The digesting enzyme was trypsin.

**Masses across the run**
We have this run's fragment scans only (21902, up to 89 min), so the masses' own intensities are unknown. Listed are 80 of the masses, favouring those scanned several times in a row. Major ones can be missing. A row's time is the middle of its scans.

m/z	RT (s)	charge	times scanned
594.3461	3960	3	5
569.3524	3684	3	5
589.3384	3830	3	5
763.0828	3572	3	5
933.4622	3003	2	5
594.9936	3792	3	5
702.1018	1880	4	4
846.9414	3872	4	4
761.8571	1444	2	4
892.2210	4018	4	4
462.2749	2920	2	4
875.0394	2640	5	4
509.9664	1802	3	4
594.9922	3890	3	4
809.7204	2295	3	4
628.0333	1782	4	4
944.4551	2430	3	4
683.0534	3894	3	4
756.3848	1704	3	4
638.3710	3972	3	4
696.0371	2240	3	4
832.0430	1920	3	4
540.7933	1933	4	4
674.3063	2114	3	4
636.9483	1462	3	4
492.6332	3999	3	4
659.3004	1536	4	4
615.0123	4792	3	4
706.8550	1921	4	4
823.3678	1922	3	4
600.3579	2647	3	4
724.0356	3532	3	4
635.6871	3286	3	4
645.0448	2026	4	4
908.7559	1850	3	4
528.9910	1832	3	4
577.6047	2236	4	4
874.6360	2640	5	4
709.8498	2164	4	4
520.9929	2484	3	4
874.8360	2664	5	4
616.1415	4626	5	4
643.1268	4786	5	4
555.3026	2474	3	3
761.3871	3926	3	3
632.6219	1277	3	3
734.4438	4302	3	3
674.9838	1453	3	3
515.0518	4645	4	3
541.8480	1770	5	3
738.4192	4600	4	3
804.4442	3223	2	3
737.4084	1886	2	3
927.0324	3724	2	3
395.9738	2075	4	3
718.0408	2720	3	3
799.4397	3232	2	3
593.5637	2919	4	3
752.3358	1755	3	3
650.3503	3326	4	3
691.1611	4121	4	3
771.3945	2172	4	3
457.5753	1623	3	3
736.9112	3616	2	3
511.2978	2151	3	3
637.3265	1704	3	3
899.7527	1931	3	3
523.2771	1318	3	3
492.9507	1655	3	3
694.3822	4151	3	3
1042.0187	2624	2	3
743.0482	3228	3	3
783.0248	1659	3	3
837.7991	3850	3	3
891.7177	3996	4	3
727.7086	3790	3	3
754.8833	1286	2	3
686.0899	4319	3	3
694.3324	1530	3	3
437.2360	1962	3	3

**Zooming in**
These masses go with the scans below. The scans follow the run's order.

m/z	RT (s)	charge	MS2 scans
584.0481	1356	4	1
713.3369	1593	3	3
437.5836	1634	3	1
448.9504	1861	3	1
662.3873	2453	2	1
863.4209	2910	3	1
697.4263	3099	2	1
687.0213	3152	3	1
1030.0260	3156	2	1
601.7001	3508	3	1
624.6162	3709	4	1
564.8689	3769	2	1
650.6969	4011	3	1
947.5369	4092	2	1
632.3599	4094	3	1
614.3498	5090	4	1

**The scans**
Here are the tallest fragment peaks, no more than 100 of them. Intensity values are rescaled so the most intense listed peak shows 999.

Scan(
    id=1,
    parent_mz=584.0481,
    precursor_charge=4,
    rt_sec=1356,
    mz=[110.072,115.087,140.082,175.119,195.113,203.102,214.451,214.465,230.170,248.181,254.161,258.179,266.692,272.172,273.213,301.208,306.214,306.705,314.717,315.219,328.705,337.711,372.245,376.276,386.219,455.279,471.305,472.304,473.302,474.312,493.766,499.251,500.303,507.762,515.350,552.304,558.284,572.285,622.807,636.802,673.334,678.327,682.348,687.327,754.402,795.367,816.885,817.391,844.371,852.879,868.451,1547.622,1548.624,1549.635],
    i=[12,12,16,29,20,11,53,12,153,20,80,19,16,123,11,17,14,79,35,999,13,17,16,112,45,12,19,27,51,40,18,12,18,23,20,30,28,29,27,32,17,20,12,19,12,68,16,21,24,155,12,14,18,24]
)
Top candidate: (+229.16)-AAQRDNEEETTDDPRK(+229.16) (99%)
Identified fragments: 203.10 internal TT; 230.17 tag ion; 254.16 internal PR; 258.18 y_2-NH3^2; 266.69 y_2^2; 273.21 a_1; 301.21 b_1; 306.71 y_3-NH3^2; 315.22 y_3^2; 328.71 b_4^2; 372.25 b_2; 376.28 y_1; 386.22 b_5^2; 472.30 a_3; 499.25 b_7-NH3^2; 500.30 b_3; 507.76 b_7^2; 515.35 y_2-NH3; 572.29 b_8^2; 636.80 b_9^2; 678.33 y_15^3; 687.33 b_10^2; 754.40 b_5-NH3; 795.37 b_12^2; 844.37 b_13-NH3^2; 852.88 b_13^2; 868.45 b_6-NH3

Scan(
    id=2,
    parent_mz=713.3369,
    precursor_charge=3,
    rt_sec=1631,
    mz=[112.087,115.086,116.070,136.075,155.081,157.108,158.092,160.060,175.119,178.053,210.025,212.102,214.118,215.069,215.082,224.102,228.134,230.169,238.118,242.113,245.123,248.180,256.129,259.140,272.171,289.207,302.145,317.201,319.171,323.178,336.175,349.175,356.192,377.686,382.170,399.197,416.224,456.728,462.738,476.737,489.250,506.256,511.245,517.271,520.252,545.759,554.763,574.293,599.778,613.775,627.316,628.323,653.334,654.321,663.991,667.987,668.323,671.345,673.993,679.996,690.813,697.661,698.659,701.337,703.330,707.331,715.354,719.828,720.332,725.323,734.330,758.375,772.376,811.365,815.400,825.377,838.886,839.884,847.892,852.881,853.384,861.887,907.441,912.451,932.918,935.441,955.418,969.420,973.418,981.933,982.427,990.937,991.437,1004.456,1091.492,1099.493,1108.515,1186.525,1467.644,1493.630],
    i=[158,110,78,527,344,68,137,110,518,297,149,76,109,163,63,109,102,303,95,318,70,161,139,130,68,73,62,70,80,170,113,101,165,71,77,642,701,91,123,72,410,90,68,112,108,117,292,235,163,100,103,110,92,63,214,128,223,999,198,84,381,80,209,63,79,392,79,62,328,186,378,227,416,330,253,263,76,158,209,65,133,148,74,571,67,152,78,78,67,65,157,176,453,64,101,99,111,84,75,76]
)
Top candidate: (+229.16)-EVSANTEDSSMSGYLYR (60%)
Identified fragments: 112.09 immonium R-NH3; 136.08 immonium Y; 157.11 y_1-H2O; 158.09 y_1-NH3; 175.12 y_1; 230.17 tag ion; 336.18 y_5^2; 654.32 y_5-NH3; 671.35 y_5; 707.33 precursor-H2O^3; 758.38 y_6; 1467.64 b_12

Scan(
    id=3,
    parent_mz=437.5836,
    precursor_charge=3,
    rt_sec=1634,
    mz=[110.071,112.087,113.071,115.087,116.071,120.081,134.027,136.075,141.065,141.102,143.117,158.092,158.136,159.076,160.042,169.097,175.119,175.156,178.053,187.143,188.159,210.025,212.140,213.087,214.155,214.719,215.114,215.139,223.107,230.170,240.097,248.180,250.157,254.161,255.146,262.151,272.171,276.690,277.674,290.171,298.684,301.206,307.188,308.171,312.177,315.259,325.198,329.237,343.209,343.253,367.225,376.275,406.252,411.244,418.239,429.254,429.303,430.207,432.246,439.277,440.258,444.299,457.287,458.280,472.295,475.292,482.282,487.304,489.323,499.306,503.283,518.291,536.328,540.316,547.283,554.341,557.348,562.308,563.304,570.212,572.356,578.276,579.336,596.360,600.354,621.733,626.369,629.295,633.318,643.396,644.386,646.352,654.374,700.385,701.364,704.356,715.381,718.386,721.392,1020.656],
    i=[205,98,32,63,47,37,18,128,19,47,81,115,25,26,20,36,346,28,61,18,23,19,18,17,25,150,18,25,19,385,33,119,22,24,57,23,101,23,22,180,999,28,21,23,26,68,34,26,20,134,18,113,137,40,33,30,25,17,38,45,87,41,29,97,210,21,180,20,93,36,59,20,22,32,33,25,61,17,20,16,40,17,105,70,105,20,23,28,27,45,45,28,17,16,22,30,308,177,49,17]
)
Top candidate: (+229.16)-LEQDPARPR (99%)
Identified fragments: 112.09 immonium R-NH3; 141.10 internal PA-CO; 158.09 y_1-NH3; 169.10 internal PA; 175.12 y_1; 213.09 internal DP; 230.17 tag ion; 250.16 y_4^2; 254.16 y_2-H2O; 255.15 y_2-NH3; 272.17 y_2; 290.17 y_5-NH3^2; 298.68 y_5^2; 315.26 a_1; 325.20 internal PAR; 343.25 b_1; 411.24 y_3-NH3; 444.30 a_2; 472.30 b_2; 482.28 y_4-NH3; 499.31 y_4; 572.36 a_3; 579.34 y_5-NH3; 596.36 y_5; 600.35 b_3; 715.38 b_4

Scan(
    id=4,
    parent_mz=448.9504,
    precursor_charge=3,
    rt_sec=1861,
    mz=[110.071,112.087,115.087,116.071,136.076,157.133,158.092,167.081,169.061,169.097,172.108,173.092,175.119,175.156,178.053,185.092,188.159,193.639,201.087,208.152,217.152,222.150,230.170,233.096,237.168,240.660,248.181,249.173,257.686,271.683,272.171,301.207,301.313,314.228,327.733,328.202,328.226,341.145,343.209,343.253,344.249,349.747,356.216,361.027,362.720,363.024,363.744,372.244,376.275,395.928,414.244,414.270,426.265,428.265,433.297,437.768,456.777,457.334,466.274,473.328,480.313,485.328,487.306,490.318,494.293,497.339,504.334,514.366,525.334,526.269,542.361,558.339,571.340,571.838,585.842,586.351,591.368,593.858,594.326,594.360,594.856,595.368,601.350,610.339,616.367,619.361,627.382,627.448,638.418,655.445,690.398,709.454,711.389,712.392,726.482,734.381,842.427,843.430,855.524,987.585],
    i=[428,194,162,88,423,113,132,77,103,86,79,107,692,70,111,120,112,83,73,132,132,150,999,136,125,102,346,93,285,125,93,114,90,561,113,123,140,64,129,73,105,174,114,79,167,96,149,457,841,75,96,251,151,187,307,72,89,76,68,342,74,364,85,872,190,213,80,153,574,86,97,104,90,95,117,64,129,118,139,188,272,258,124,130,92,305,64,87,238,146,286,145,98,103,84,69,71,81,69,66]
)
Top candidate: (+229.16)-RGVIAEGGK(+229.16) (99%)
Identified fragments: 112.09 immonium R-NH3; 193.64 b_1^2; 217.15 y_2^2; 222.15 b_2^2; 230.17 tag ion; 271.68 b_3^2; 328.23 b_4^2; 363.74 b_5^2; 376.28 y_1; 426.27 b_2-NH3; 428.27 b_6^2; 433.30 y_2; 456.78 b_7^2; 490.32 y_3; 514.37 a_3; 525.33 b_3-NH3; 542.36 b_3; 601.35 y_4-H2O; 619.36 y_4; 627.45 a_4; 638.42 b_4-NH3; 655.45 b_4; 690.40 y_5; 709.45 b_5-NH3; 726.48 b_5; 855.52 b_6

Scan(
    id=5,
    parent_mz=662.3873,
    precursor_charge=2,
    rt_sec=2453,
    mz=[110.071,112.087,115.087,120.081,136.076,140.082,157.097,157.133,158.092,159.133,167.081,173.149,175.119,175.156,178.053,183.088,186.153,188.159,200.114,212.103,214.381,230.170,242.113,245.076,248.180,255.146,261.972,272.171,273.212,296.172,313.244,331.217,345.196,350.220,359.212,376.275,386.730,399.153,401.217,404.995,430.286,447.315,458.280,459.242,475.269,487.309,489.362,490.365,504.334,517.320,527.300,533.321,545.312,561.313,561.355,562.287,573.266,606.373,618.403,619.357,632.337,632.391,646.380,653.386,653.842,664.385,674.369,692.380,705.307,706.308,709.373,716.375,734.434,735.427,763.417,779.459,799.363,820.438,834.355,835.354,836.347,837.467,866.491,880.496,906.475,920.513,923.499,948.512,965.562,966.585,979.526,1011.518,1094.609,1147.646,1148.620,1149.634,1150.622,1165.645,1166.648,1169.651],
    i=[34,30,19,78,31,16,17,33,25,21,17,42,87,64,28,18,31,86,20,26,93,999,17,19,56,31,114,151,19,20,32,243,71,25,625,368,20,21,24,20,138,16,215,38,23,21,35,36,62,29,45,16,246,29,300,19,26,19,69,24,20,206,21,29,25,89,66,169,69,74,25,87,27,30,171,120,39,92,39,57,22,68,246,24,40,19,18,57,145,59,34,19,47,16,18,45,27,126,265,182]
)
Top candidate: (+229.16)-EVSFAGQK(+229.16) (99%)
Identified fragments: 120.08 immonium F; 230.17 tag ion; 331.22 a_1; 359.21 b_1; 376.28 y_1; 430.29 a_2; 458.28 b_2; 487.31 y_2-NH3; 504.33 y_2; 517.32 a_3; 527.30 b_3-H2O; 545.31 b_3; 561.36 y_3; 632.39 y_4; 653.39 precursor-H2O^2; 664.39 a_4; 674.37 b_4-H2O; 692.38 b_4; 735.43 a_5; 763.42 b_5; 779.46 y_5; 820.44 b_6; 866.49 y_6; 965.56 y_7

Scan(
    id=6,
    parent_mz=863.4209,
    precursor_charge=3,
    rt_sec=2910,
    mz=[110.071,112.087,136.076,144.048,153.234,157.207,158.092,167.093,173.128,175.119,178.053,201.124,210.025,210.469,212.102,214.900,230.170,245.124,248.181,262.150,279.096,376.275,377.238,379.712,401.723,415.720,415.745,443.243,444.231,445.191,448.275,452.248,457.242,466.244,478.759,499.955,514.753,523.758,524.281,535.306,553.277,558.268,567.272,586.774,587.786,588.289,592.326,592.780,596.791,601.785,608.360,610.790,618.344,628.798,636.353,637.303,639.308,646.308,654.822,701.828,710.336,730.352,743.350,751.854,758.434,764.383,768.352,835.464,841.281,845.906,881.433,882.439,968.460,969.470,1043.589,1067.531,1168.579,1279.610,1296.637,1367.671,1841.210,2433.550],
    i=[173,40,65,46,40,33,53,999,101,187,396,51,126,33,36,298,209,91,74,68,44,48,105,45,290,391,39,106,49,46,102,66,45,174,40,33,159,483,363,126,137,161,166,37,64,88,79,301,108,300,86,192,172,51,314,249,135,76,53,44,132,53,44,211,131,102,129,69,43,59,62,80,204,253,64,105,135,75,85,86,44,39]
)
Top candidate: (+229.16)-FASTHTDSSEQTVSLEDYVSR (90%)
Identified fragments: 110.07 immonium H; 112.09 immonium R-NH3; 136.08 immonium Y; 158.09 y_1-NH3; 175.12 y_1; 230.17 tag ion; 245.12 y_2-NH3; 262.15 y_2; 377.24 b_1; 445.19 internal SLED; 448.28 b_2; 524.28 y_4; 535.31 b_3; 608.36 a_4; 618.34 b_4-H2O; 636.35 b_4; 639.31 y_5; 701.83 b_11-H2O^2; 768.35 y_6; 881.43 y_7; 968.46 y_8; 1067.53 y_9; 1168.58 y_10; 1279.61 y_11-NH3; 1296.64 y_11

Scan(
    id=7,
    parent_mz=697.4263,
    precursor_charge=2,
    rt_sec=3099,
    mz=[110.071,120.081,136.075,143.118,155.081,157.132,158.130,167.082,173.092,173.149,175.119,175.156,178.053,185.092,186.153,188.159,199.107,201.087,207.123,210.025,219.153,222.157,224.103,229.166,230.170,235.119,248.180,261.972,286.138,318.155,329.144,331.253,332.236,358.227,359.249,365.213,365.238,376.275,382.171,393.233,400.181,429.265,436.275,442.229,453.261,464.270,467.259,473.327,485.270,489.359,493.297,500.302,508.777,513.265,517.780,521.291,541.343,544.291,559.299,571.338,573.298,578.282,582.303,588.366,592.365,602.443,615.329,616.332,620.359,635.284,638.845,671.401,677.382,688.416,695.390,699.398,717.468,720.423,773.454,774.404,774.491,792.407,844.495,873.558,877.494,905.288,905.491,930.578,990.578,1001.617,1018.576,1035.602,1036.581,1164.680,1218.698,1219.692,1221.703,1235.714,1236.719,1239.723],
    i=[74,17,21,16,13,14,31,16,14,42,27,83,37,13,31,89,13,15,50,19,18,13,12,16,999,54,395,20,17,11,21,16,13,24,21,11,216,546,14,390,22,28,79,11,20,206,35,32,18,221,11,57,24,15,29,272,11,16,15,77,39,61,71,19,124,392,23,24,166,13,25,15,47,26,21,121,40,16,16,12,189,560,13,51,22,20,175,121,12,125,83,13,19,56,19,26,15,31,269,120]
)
Top candidate: (+229.16)-YAGVGDIIK(+229.16) (99%)
Identified fragments: 136.08 immonium Y; 230.17 tag ion; 286.14 internal GDI; 329.14 internal GVGD; 359.25 y_1-NH3; 365.24 a_1; 376.28 y_1; 393.23 b_1; 436.28 a_2; 464.27 b_2; 489.36 y_2; 493.30 a_3; 521.29 b_3; 592.37 a_4; 602.44 y_3; 620.36 b_4; 677.38 b_5; 688.42 precursor-H2O^2; 717.47 y_4; 774.40 b_6-H2O; 774.49 y_5; 792.41 b_6; 873.56 y_6; 877.49 a_7; 905.49 b_7; 930.58 y_7; 990.58 a_8; 1001.62 y_8; 1018.58 b_8

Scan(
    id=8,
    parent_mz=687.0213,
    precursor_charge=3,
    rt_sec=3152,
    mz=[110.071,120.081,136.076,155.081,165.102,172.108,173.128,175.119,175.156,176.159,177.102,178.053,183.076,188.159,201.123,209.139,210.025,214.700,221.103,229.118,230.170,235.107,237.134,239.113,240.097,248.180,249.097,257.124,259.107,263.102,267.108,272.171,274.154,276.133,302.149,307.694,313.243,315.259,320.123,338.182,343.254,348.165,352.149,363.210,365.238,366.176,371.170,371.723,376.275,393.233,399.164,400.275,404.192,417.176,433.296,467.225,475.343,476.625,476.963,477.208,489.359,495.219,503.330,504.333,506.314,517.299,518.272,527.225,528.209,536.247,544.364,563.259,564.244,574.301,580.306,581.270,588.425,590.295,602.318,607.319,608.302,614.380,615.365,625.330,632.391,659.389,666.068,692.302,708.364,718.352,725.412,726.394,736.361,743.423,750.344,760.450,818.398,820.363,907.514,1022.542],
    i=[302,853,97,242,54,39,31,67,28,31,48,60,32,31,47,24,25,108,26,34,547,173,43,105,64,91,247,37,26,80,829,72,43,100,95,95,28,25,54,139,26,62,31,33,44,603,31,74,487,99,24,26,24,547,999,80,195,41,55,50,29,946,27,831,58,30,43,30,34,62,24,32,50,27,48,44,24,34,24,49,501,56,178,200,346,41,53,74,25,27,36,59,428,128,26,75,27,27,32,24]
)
Top candidate: (+42.01)-SHVELQPGFDFQQAGK(+229.16) (99%)
Identified fragments: 110.07 immonium H; 120.08 immonium F; 155.08 internal PG; 201.12 internal VE-CO; 209.14 internal HV-CO; 229.12 internal VE; 230.17 tag ion; 235.11 internal FD-CO; 237.13 internal HV; 239.11 a_2; 249.10 b_2-H2O; 257.12 internal QQ; 263.10 internal FD; 267.11 b_2; 276.13 internal FQ; 302.15 internal PGF; 320.12 internal GFD; 338.18 a_3; 348.17 b_3-H2O; 366.18 b_3; 376.28 y_1; 404.19 internal FQQ; 417.18 internal PGFD; 433.30 y_2; 467.23 a_4; 477.21 b_4-H2O; 495.22 b_4; 504.33 y_3; 564.24 internal PGFDF; 580.31 a_5; 590.30 b_5-H2O; 608.30 b_5; 614.38 y_4-H2O; 615.37 y_4-NH3; 632.39 y_4; 692.30 internal PGFDFQ; 708.36 a_6; 718.35 b_6-H2O; 736.36 b_6; 743.42 y_5-NH3; 760.45 y_5; 907.51 y_6; 1022.54 y_7

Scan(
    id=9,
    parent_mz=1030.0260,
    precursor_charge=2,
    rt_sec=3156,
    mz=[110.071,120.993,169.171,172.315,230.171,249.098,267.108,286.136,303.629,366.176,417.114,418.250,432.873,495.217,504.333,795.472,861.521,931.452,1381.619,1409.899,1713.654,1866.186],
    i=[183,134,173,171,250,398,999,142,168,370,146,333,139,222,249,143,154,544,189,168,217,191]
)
Same neutral mass as scan 8, in a different charge state and at about the same time. The peaks in common include that scan's b_2, b_3, b_4 and y_3.
Top candidate: (+42.01)-SHVELQPGFDFQQAGK(+229.16) (90%)
Identified fragments: 110.07 immonium H; 230.17 tag ion; 249.10 b_2-H2O; 267.11 b_2; 366.18 b_3; 495.22 b_4; 504.33 y_3

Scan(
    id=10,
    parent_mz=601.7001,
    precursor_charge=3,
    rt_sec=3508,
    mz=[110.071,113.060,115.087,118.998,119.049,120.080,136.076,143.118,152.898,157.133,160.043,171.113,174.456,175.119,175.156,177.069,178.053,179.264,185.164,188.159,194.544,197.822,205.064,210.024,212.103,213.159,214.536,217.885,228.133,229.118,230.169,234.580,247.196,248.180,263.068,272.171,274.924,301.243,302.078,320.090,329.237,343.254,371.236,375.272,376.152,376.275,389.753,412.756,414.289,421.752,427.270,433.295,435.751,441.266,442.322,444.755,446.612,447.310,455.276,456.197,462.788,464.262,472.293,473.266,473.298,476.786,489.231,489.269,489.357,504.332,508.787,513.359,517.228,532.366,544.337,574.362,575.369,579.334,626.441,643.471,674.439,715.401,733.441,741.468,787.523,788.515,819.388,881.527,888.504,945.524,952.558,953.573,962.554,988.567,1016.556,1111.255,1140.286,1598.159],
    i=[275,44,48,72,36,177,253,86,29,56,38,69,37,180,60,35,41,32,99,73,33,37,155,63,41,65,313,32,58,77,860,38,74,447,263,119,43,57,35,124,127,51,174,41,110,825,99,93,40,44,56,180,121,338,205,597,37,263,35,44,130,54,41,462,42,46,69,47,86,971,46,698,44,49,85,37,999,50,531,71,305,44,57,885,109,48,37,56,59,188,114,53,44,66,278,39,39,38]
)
Top candidate: (+229.16)-VLALDM(+15.99)GALVAGAK(+229.16) (99%)
Identified fragments: 143.12 internal VA-CO; 171.11 internal VA; 177.07 internal M(+15.99)G-CO; 185.16 internal LV-CO; 205.06 internal M(+15.99)G; 213.16 internal LV; 228.13 internal VAG; 229.12 internal LD; 230.17 tag ion; 263.07 internal DM(+15.99); 301.24 a_1; 320.09 internal DM(+15.99)G; 329.24 b_1; 376.15 internal LDM(+15.99); 376.28 y_1; 442.32 b_2; 447.31 y_2; 504.33 y_3; 513.36 b_3; 575.37 y_4; 626.44 b_4; 674.44 y_5; 741.47 b_5; 787.52 y_6; 881.53 b_7-CH4SO; 888.50 b_6; 945.52 b_7; 952.56 b_8-CH4SO; 988.57 a_8; 1016.56 b_8

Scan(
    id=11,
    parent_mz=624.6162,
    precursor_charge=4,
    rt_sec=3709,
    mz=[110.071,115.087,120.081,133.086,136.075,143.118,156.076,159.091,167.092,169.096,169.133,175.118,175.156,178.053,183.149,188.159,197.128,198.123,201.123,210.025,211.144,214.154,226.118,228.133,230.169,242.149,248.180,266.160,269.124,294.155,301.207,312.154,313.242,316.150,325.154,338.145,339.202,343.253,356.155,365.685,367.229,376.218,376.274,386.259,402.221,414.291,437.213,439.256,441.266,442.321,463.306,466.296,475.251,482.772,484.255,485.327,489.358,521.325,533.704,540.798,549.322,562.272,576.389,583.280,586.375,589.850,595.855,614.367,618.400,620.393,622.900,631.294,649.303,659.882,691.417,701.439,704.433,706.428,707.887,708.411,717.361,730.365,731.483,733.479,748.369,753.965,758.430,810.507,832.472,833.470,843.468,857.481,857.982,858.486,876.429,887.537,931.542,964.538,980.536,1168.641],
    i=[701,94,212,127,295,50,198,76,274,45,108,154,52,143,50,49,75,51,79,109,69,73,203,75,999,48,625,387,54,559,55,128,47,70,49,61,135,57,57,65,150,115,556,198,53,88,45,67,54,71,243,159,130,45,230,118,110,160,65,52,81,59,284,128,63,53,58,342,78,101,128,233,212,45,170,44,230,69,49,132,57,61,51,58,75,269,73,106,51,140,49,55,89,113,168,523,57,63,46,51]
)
Top candidate: unknown

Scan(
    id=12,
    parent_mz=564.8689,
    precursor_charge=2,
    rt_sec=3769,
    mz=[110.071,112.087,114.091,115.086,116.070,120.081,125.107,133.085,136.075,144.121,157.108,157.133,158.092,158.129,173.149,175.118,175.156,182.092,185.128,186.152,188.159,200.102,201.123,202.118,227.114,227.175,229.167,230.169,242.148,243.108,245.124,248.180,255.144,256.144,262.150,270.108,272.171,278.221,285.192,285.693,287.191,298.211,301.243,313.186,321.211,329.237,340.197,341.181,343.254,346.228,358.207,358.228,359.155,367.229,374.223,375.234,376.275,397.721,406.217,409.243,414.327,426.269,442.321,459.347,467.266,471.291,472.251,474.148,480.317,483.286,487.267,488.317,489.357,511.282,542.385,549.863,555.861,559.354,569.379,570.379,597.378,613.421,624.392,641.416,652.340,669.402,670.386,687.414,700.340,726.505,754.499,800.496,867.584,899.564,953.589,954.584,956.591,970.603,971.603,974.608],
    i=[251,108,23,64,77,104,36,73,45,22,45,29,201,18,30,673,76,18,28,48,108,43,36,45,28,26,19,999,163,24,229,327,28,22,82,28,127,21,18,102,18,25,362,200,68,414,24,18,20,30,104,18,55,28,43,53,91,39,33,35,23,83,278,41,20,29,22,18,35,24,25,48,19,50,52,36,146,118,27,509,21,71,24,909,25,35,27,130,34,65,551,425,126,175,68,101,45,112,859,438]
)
Top candidate: (+229.16)-VLQALLSR (99%)
Identified fragments: 112.09 immonium R-NH3; 157.11 y_1-H2O; 157.13 internal AL-CO; 158.09 y_1-NH3; 175.12 y_1; 185.13 internal AL; 200.10 internal QA; 201.12 internal LS; 227.18 internal LL; 230.17 tag ion; 242.15 internal LQ; 245.12 y_2-NH3; 262.15 y_2; 298.21 internal ALL; 301.24 a_1; 313.19 internal LQA; 329.24 b_1; 358.21 y_3-NH3; 375.23 y_3; 414.33 a_2; 426.27 internal LQAL; 442.32 b_2; 471.29 y_4-NH3; 488.32 y_4; 542.39 a_3; 555.86 precursor-H2O^2; 559.35 y_5; 570.38 b_3; 613.42 a_4; 624.39 b_4-NH3; 641.42 b_4; 669.40 y_6-H2O; 670.39 y_6-NH3; 687.41 y_6; 726.51 a_5; 754.50 b_5; 800.50 y_7; 867.58 b_6

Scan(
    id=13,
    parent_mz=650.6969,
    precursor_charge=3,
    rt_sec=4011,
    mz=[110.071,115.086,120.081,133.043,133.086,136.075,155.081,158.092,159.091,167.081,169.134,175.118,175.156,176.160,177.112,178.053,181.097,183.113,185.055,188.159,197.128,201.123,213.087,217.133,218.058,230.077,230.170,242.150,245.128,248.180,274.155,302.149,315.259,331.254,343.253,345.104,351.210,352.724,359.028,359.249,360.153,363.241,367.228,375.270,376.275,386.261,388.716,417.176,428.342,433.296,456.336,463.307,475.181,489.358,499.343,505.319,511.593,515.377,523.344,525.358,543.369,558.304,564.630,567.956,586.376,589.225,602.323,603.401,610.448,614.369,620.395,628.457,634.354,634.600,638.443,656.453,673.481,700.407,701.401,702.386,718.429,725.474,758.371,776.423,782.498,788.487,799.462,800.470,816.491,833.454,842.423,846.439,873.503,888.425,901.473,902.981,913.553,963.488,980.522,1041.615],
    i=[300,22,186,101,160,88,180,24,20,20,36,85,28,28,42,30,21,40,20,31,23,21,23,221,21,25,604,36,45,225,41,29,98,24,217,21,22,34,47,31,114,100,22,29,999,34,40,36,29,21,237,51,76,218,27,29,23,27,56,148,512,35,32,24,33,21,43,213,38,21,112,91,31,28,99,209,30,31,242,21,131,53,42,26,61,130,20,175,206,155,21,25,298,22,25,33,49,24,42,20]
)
Top candidate: (+229.16)-LLSLC(+57.02)GPFDDNIK(+229.16) (99%)
Identified fragments: 120.08 immonium F; 133.04 immonium C(cam); 155.08 internal GP; 183.11 internal LS-H2O; 201.12 internal LS; 217.13 internal PF-CO; 218.06 internal C(+57.02)G; 230.08 internal DN; 230.17 tag ion; 245.13 internal PF; 302.15 internal GPF; 315.26 a_1; 343.25 b_1; 345.10 internal DDN; 359.25 y_1-NH3; 360.15 internal PFD; 376.28 y_1; 417.18 internal GPFD; 428.34 a_2; 456.34 b_2; 475.18 internal PFDD; 489.36 y_2; 515.38 a_3; 525.36 b_3-H2O; 543.37 b_3; 586.38 y_3-NH3; 589.23 internal PFDDN; 603.40 y_3; 628.46 a_4; 638.44 b_4-H2O; 656.45 b_4; 701.40 y_4-NH3; 718.43 y_4; 833.45 y_5; 873.50 b_6; 963.49 y_6-NH3; 980.52 y_6

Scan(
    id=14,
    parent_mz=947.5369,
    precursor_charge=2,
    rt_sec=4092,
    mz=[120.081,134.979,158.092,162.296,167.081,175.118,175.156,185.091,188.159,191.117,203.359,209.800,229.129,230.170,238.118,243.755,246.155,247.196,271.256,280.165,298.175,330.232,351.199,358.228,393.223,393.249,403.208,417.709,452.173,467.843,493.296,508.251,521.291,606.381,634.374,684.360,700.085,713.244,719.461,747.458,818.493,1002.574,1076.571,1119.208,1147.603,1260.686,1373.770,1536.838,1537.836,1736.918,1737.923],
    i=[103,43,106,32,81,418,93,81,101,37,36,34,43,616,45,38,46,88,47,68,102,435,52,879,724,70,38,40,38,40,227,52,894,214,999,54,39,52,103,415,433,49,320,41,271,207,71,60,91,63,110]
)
Top candidate: (+229.16)-QYLIAPSILSADFAR (99%)
Identified fragments: 120.08 immonium F; 158.09 y_1-NH3; 167.08 internal PS-H2O; 175.12 y_1; 185.09 internal PS; 229.13 y_2-NH3; 230.17 tag ion; 246.16 y_2; 280.17 internal PSI-H2O; 298.18 internal PSI; 330.23 a_1; 358.23 b_1; 393.22 y_3; 493.30 a_2; 508.25 y_4; 521.29 b_2; 606.38 a_3; 634.37 b_3; 719.46 a_4; 747.46 b_4; 818.49 b_5; 1002.57 b_7; 1076.57 y_10; 1147.60 y_11; 1260.69 y_12; 1373.77 y_13; 1536.84 y_14; 1537.84 y_14 13C

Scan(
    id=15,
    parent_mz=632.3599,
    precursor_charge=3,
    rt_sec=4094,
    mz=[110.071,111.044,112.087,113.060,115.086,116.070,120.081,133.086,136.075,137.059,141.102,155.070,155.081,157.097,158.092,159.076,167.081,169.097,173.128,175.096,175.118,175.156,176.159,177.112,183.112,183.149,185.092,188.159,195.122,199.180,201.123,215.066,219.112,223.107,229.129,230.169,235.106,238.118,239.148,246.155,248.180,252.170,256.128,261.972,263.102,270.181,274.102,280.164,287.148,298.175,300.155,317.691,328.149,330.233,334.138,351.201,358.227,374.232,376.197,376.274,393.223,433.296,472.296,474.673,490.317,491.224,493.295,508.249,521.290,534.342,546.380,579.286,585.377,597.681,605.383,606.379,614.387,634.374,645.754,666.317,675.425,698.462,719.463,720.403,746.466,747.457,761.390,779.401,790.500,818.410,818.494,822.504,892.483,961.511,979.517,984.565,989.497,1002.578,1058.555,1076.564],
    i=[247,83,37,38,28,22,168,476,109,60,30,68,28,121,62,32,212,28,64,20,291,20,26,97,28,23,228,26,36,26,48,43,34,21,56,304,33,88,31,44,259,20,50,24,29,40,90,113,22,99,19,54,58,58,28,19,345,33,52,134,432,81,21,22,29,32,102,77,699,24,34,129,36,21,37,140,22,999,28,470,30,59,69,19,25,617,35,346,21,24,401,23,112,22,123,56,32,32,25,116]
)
Top candidate: (+229.16)-QYLIAPSILSADFAR selected as M+1 (99%)
Identified fragments: 112.09 immonium R-NH3; 120.08 immonium F; 136.08 immonium Y; 141.10 internal AP-CO; 157.10 internal PS-CO; 158.09 y_1-NH3; 159.08 internal SA; 167.08 internal PS-H2O; 169.10 internal AP; 173.13 internal SI-CO; 175.12 y_1; 183.11 internal SI-H2O; 185.09 internal PS; 201.12 internal SI; 219.11 internal FA; 229.13 y_2-NH3; 230.17 tag ion; 235.11 internal DF-CO; 238.12 internal APS-H2O; 246.16 y_2; 256.13 internal APS; 263.10 internal DF; 274.10 internal SAD; 280.16 internal PSI-H2O; 298.18 internal PSI; 330.23 a_1; 334.14 internal ADF; 358.23 b_1; 376.20 y_3-NH3; 393.22 y_3; 491.22 y_4-NH3; 493.30 a_2; 508.25 y_4; 521.29 b_2; 579.29 y_5; 606.38 a_3; 634.37 b_3; 666.32 y_6; 719.46 a_4; 747.46 b_4; 761.39 y_7-H2O; 779.40 y_7; 790.50 a_5; 818.49 b_5; 892.48 y_8; 961.51 y_9-H2O; 979.52 y_9; 984.57 b_7-H2O; 1002.58 b_7; 1058.56 y_10-H2O; 1076.56 y_10

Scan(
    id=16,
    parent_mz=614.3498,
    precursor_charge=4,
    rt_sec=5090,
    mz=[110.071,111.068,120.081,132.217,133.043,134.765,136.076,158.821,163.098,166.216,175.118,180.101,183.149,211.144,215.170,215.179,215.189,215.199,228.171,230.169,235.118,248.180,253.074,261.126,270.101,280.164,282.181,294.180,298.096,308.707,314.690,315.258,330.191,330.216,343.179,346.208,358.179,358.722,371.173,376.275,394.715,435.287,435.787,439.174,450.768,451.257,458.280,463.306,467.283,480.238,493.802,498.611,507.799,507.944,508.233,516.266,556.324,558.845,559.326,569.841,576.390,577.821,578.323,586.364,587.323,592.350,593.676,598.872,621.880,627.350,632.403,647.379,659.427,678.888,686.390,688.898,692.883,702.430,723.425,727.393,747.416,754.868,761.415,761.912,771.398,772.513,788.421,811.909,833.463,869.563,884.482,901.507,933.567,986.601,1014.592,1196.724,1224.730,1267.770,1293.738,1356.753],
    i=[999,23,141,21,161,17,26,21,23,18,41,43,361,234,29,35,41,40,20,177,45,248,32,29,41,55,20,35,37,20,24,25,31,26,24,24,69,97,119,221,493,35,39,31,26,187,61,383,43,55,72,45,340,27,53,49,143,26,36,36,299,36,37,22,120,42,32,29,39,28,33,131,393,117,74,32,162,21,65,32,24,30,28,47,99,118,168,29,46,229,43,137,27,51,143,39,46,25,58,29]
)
Top candidate: (+229.16)-RTWDLIPLC(+57.02)HPLM(+15.99)LSK(+229.16) (99%)
Identified fragments: 110.07 immonium H; 133.04 immonium C(cam); 183.15 internal IP-CO; 211.14 internal IP; 230.17 tag ion; 235.12 internal HP; 261.13 internal LM(+15.99); 270.10 internal C(+57.02)H-CO; 298.10 internal C(+57.02)H; 358.18 internal PLM(+15.99); 371.17 internal PLC(+57.02); 376.28 y_1; 394.72 b_4^2; 435.29 y_6-CH4SO^2; 435.79 y_6-CH4SO^2 13C; 451.26 b_5^2; 458.28 y_6-H2O^2; 463.31 y_2; 467.28 y_6^2; 507.80 b_6^2; 507.94 b_10^3; 508.23 internal PLC(+57.02)H; 556.32 b_7^2; 576.39 y_3; 659.43 y_4-CH4SO; 692.88 b_9^2; 723.43 y_4; 761.42 b_10^2; 761.91 b_10^2 13C; 771.40 b_4-NH3; 772.51 y_5-CH4SO; 788.42 b_4; 869.56 y_6-CH4SO; 884.48 b_5-NH3; 901.51 b_5; 933.57 y_6; 986.60 a_6; 1014.59 b_6; 1224.73 b_8

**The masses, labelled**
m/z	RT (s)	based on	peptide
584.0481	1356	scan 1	(+229.16)-AAQRDNEEETTDDPRK(+229.16)
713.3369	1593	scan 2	(+229.16)-EVSANTEDSSMSGYLYR (uncertain)
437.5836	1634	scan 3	(+229.16)-LEQDPARPR
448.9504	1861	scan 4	(+229.16)-RGVIAEGGK(+229.16)
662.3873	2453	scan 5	(+229.16)-EVSFAGQK(+229.16)
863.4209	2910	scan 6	(+229.16)-FASTHTDSSEQTVSLEDYVSR
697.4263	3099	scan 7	(+229.16)-YAGVGDIIK(+229.16)
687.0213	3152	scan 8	(+42.01)-SHVELQPGFDFQQAGK(+229.16)
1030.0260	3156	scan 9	(+42.01)-SHVELQPGFDFQQAGK(+229.16)
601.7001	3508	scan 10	(+229.16)-VLALDM(+15.99)GALVAGAK(+229.16)
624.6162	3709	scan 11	unassigned
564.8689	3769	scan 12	(+229.16)-VLQALLSR
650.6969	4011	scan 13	(+229.16)-LLSLC(+57.02)GPFDDNIK(+229.16)
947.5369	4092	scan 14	(+229.16)-QYLIAPSILSADFAR
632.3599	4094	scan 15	(+229.16)-QYLIAPSILSADFAR selected as M+1
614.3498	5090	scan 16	(+229.16)-RTWDLIPLC(+57.02)HPLM(+15.99)LSK(+229.16)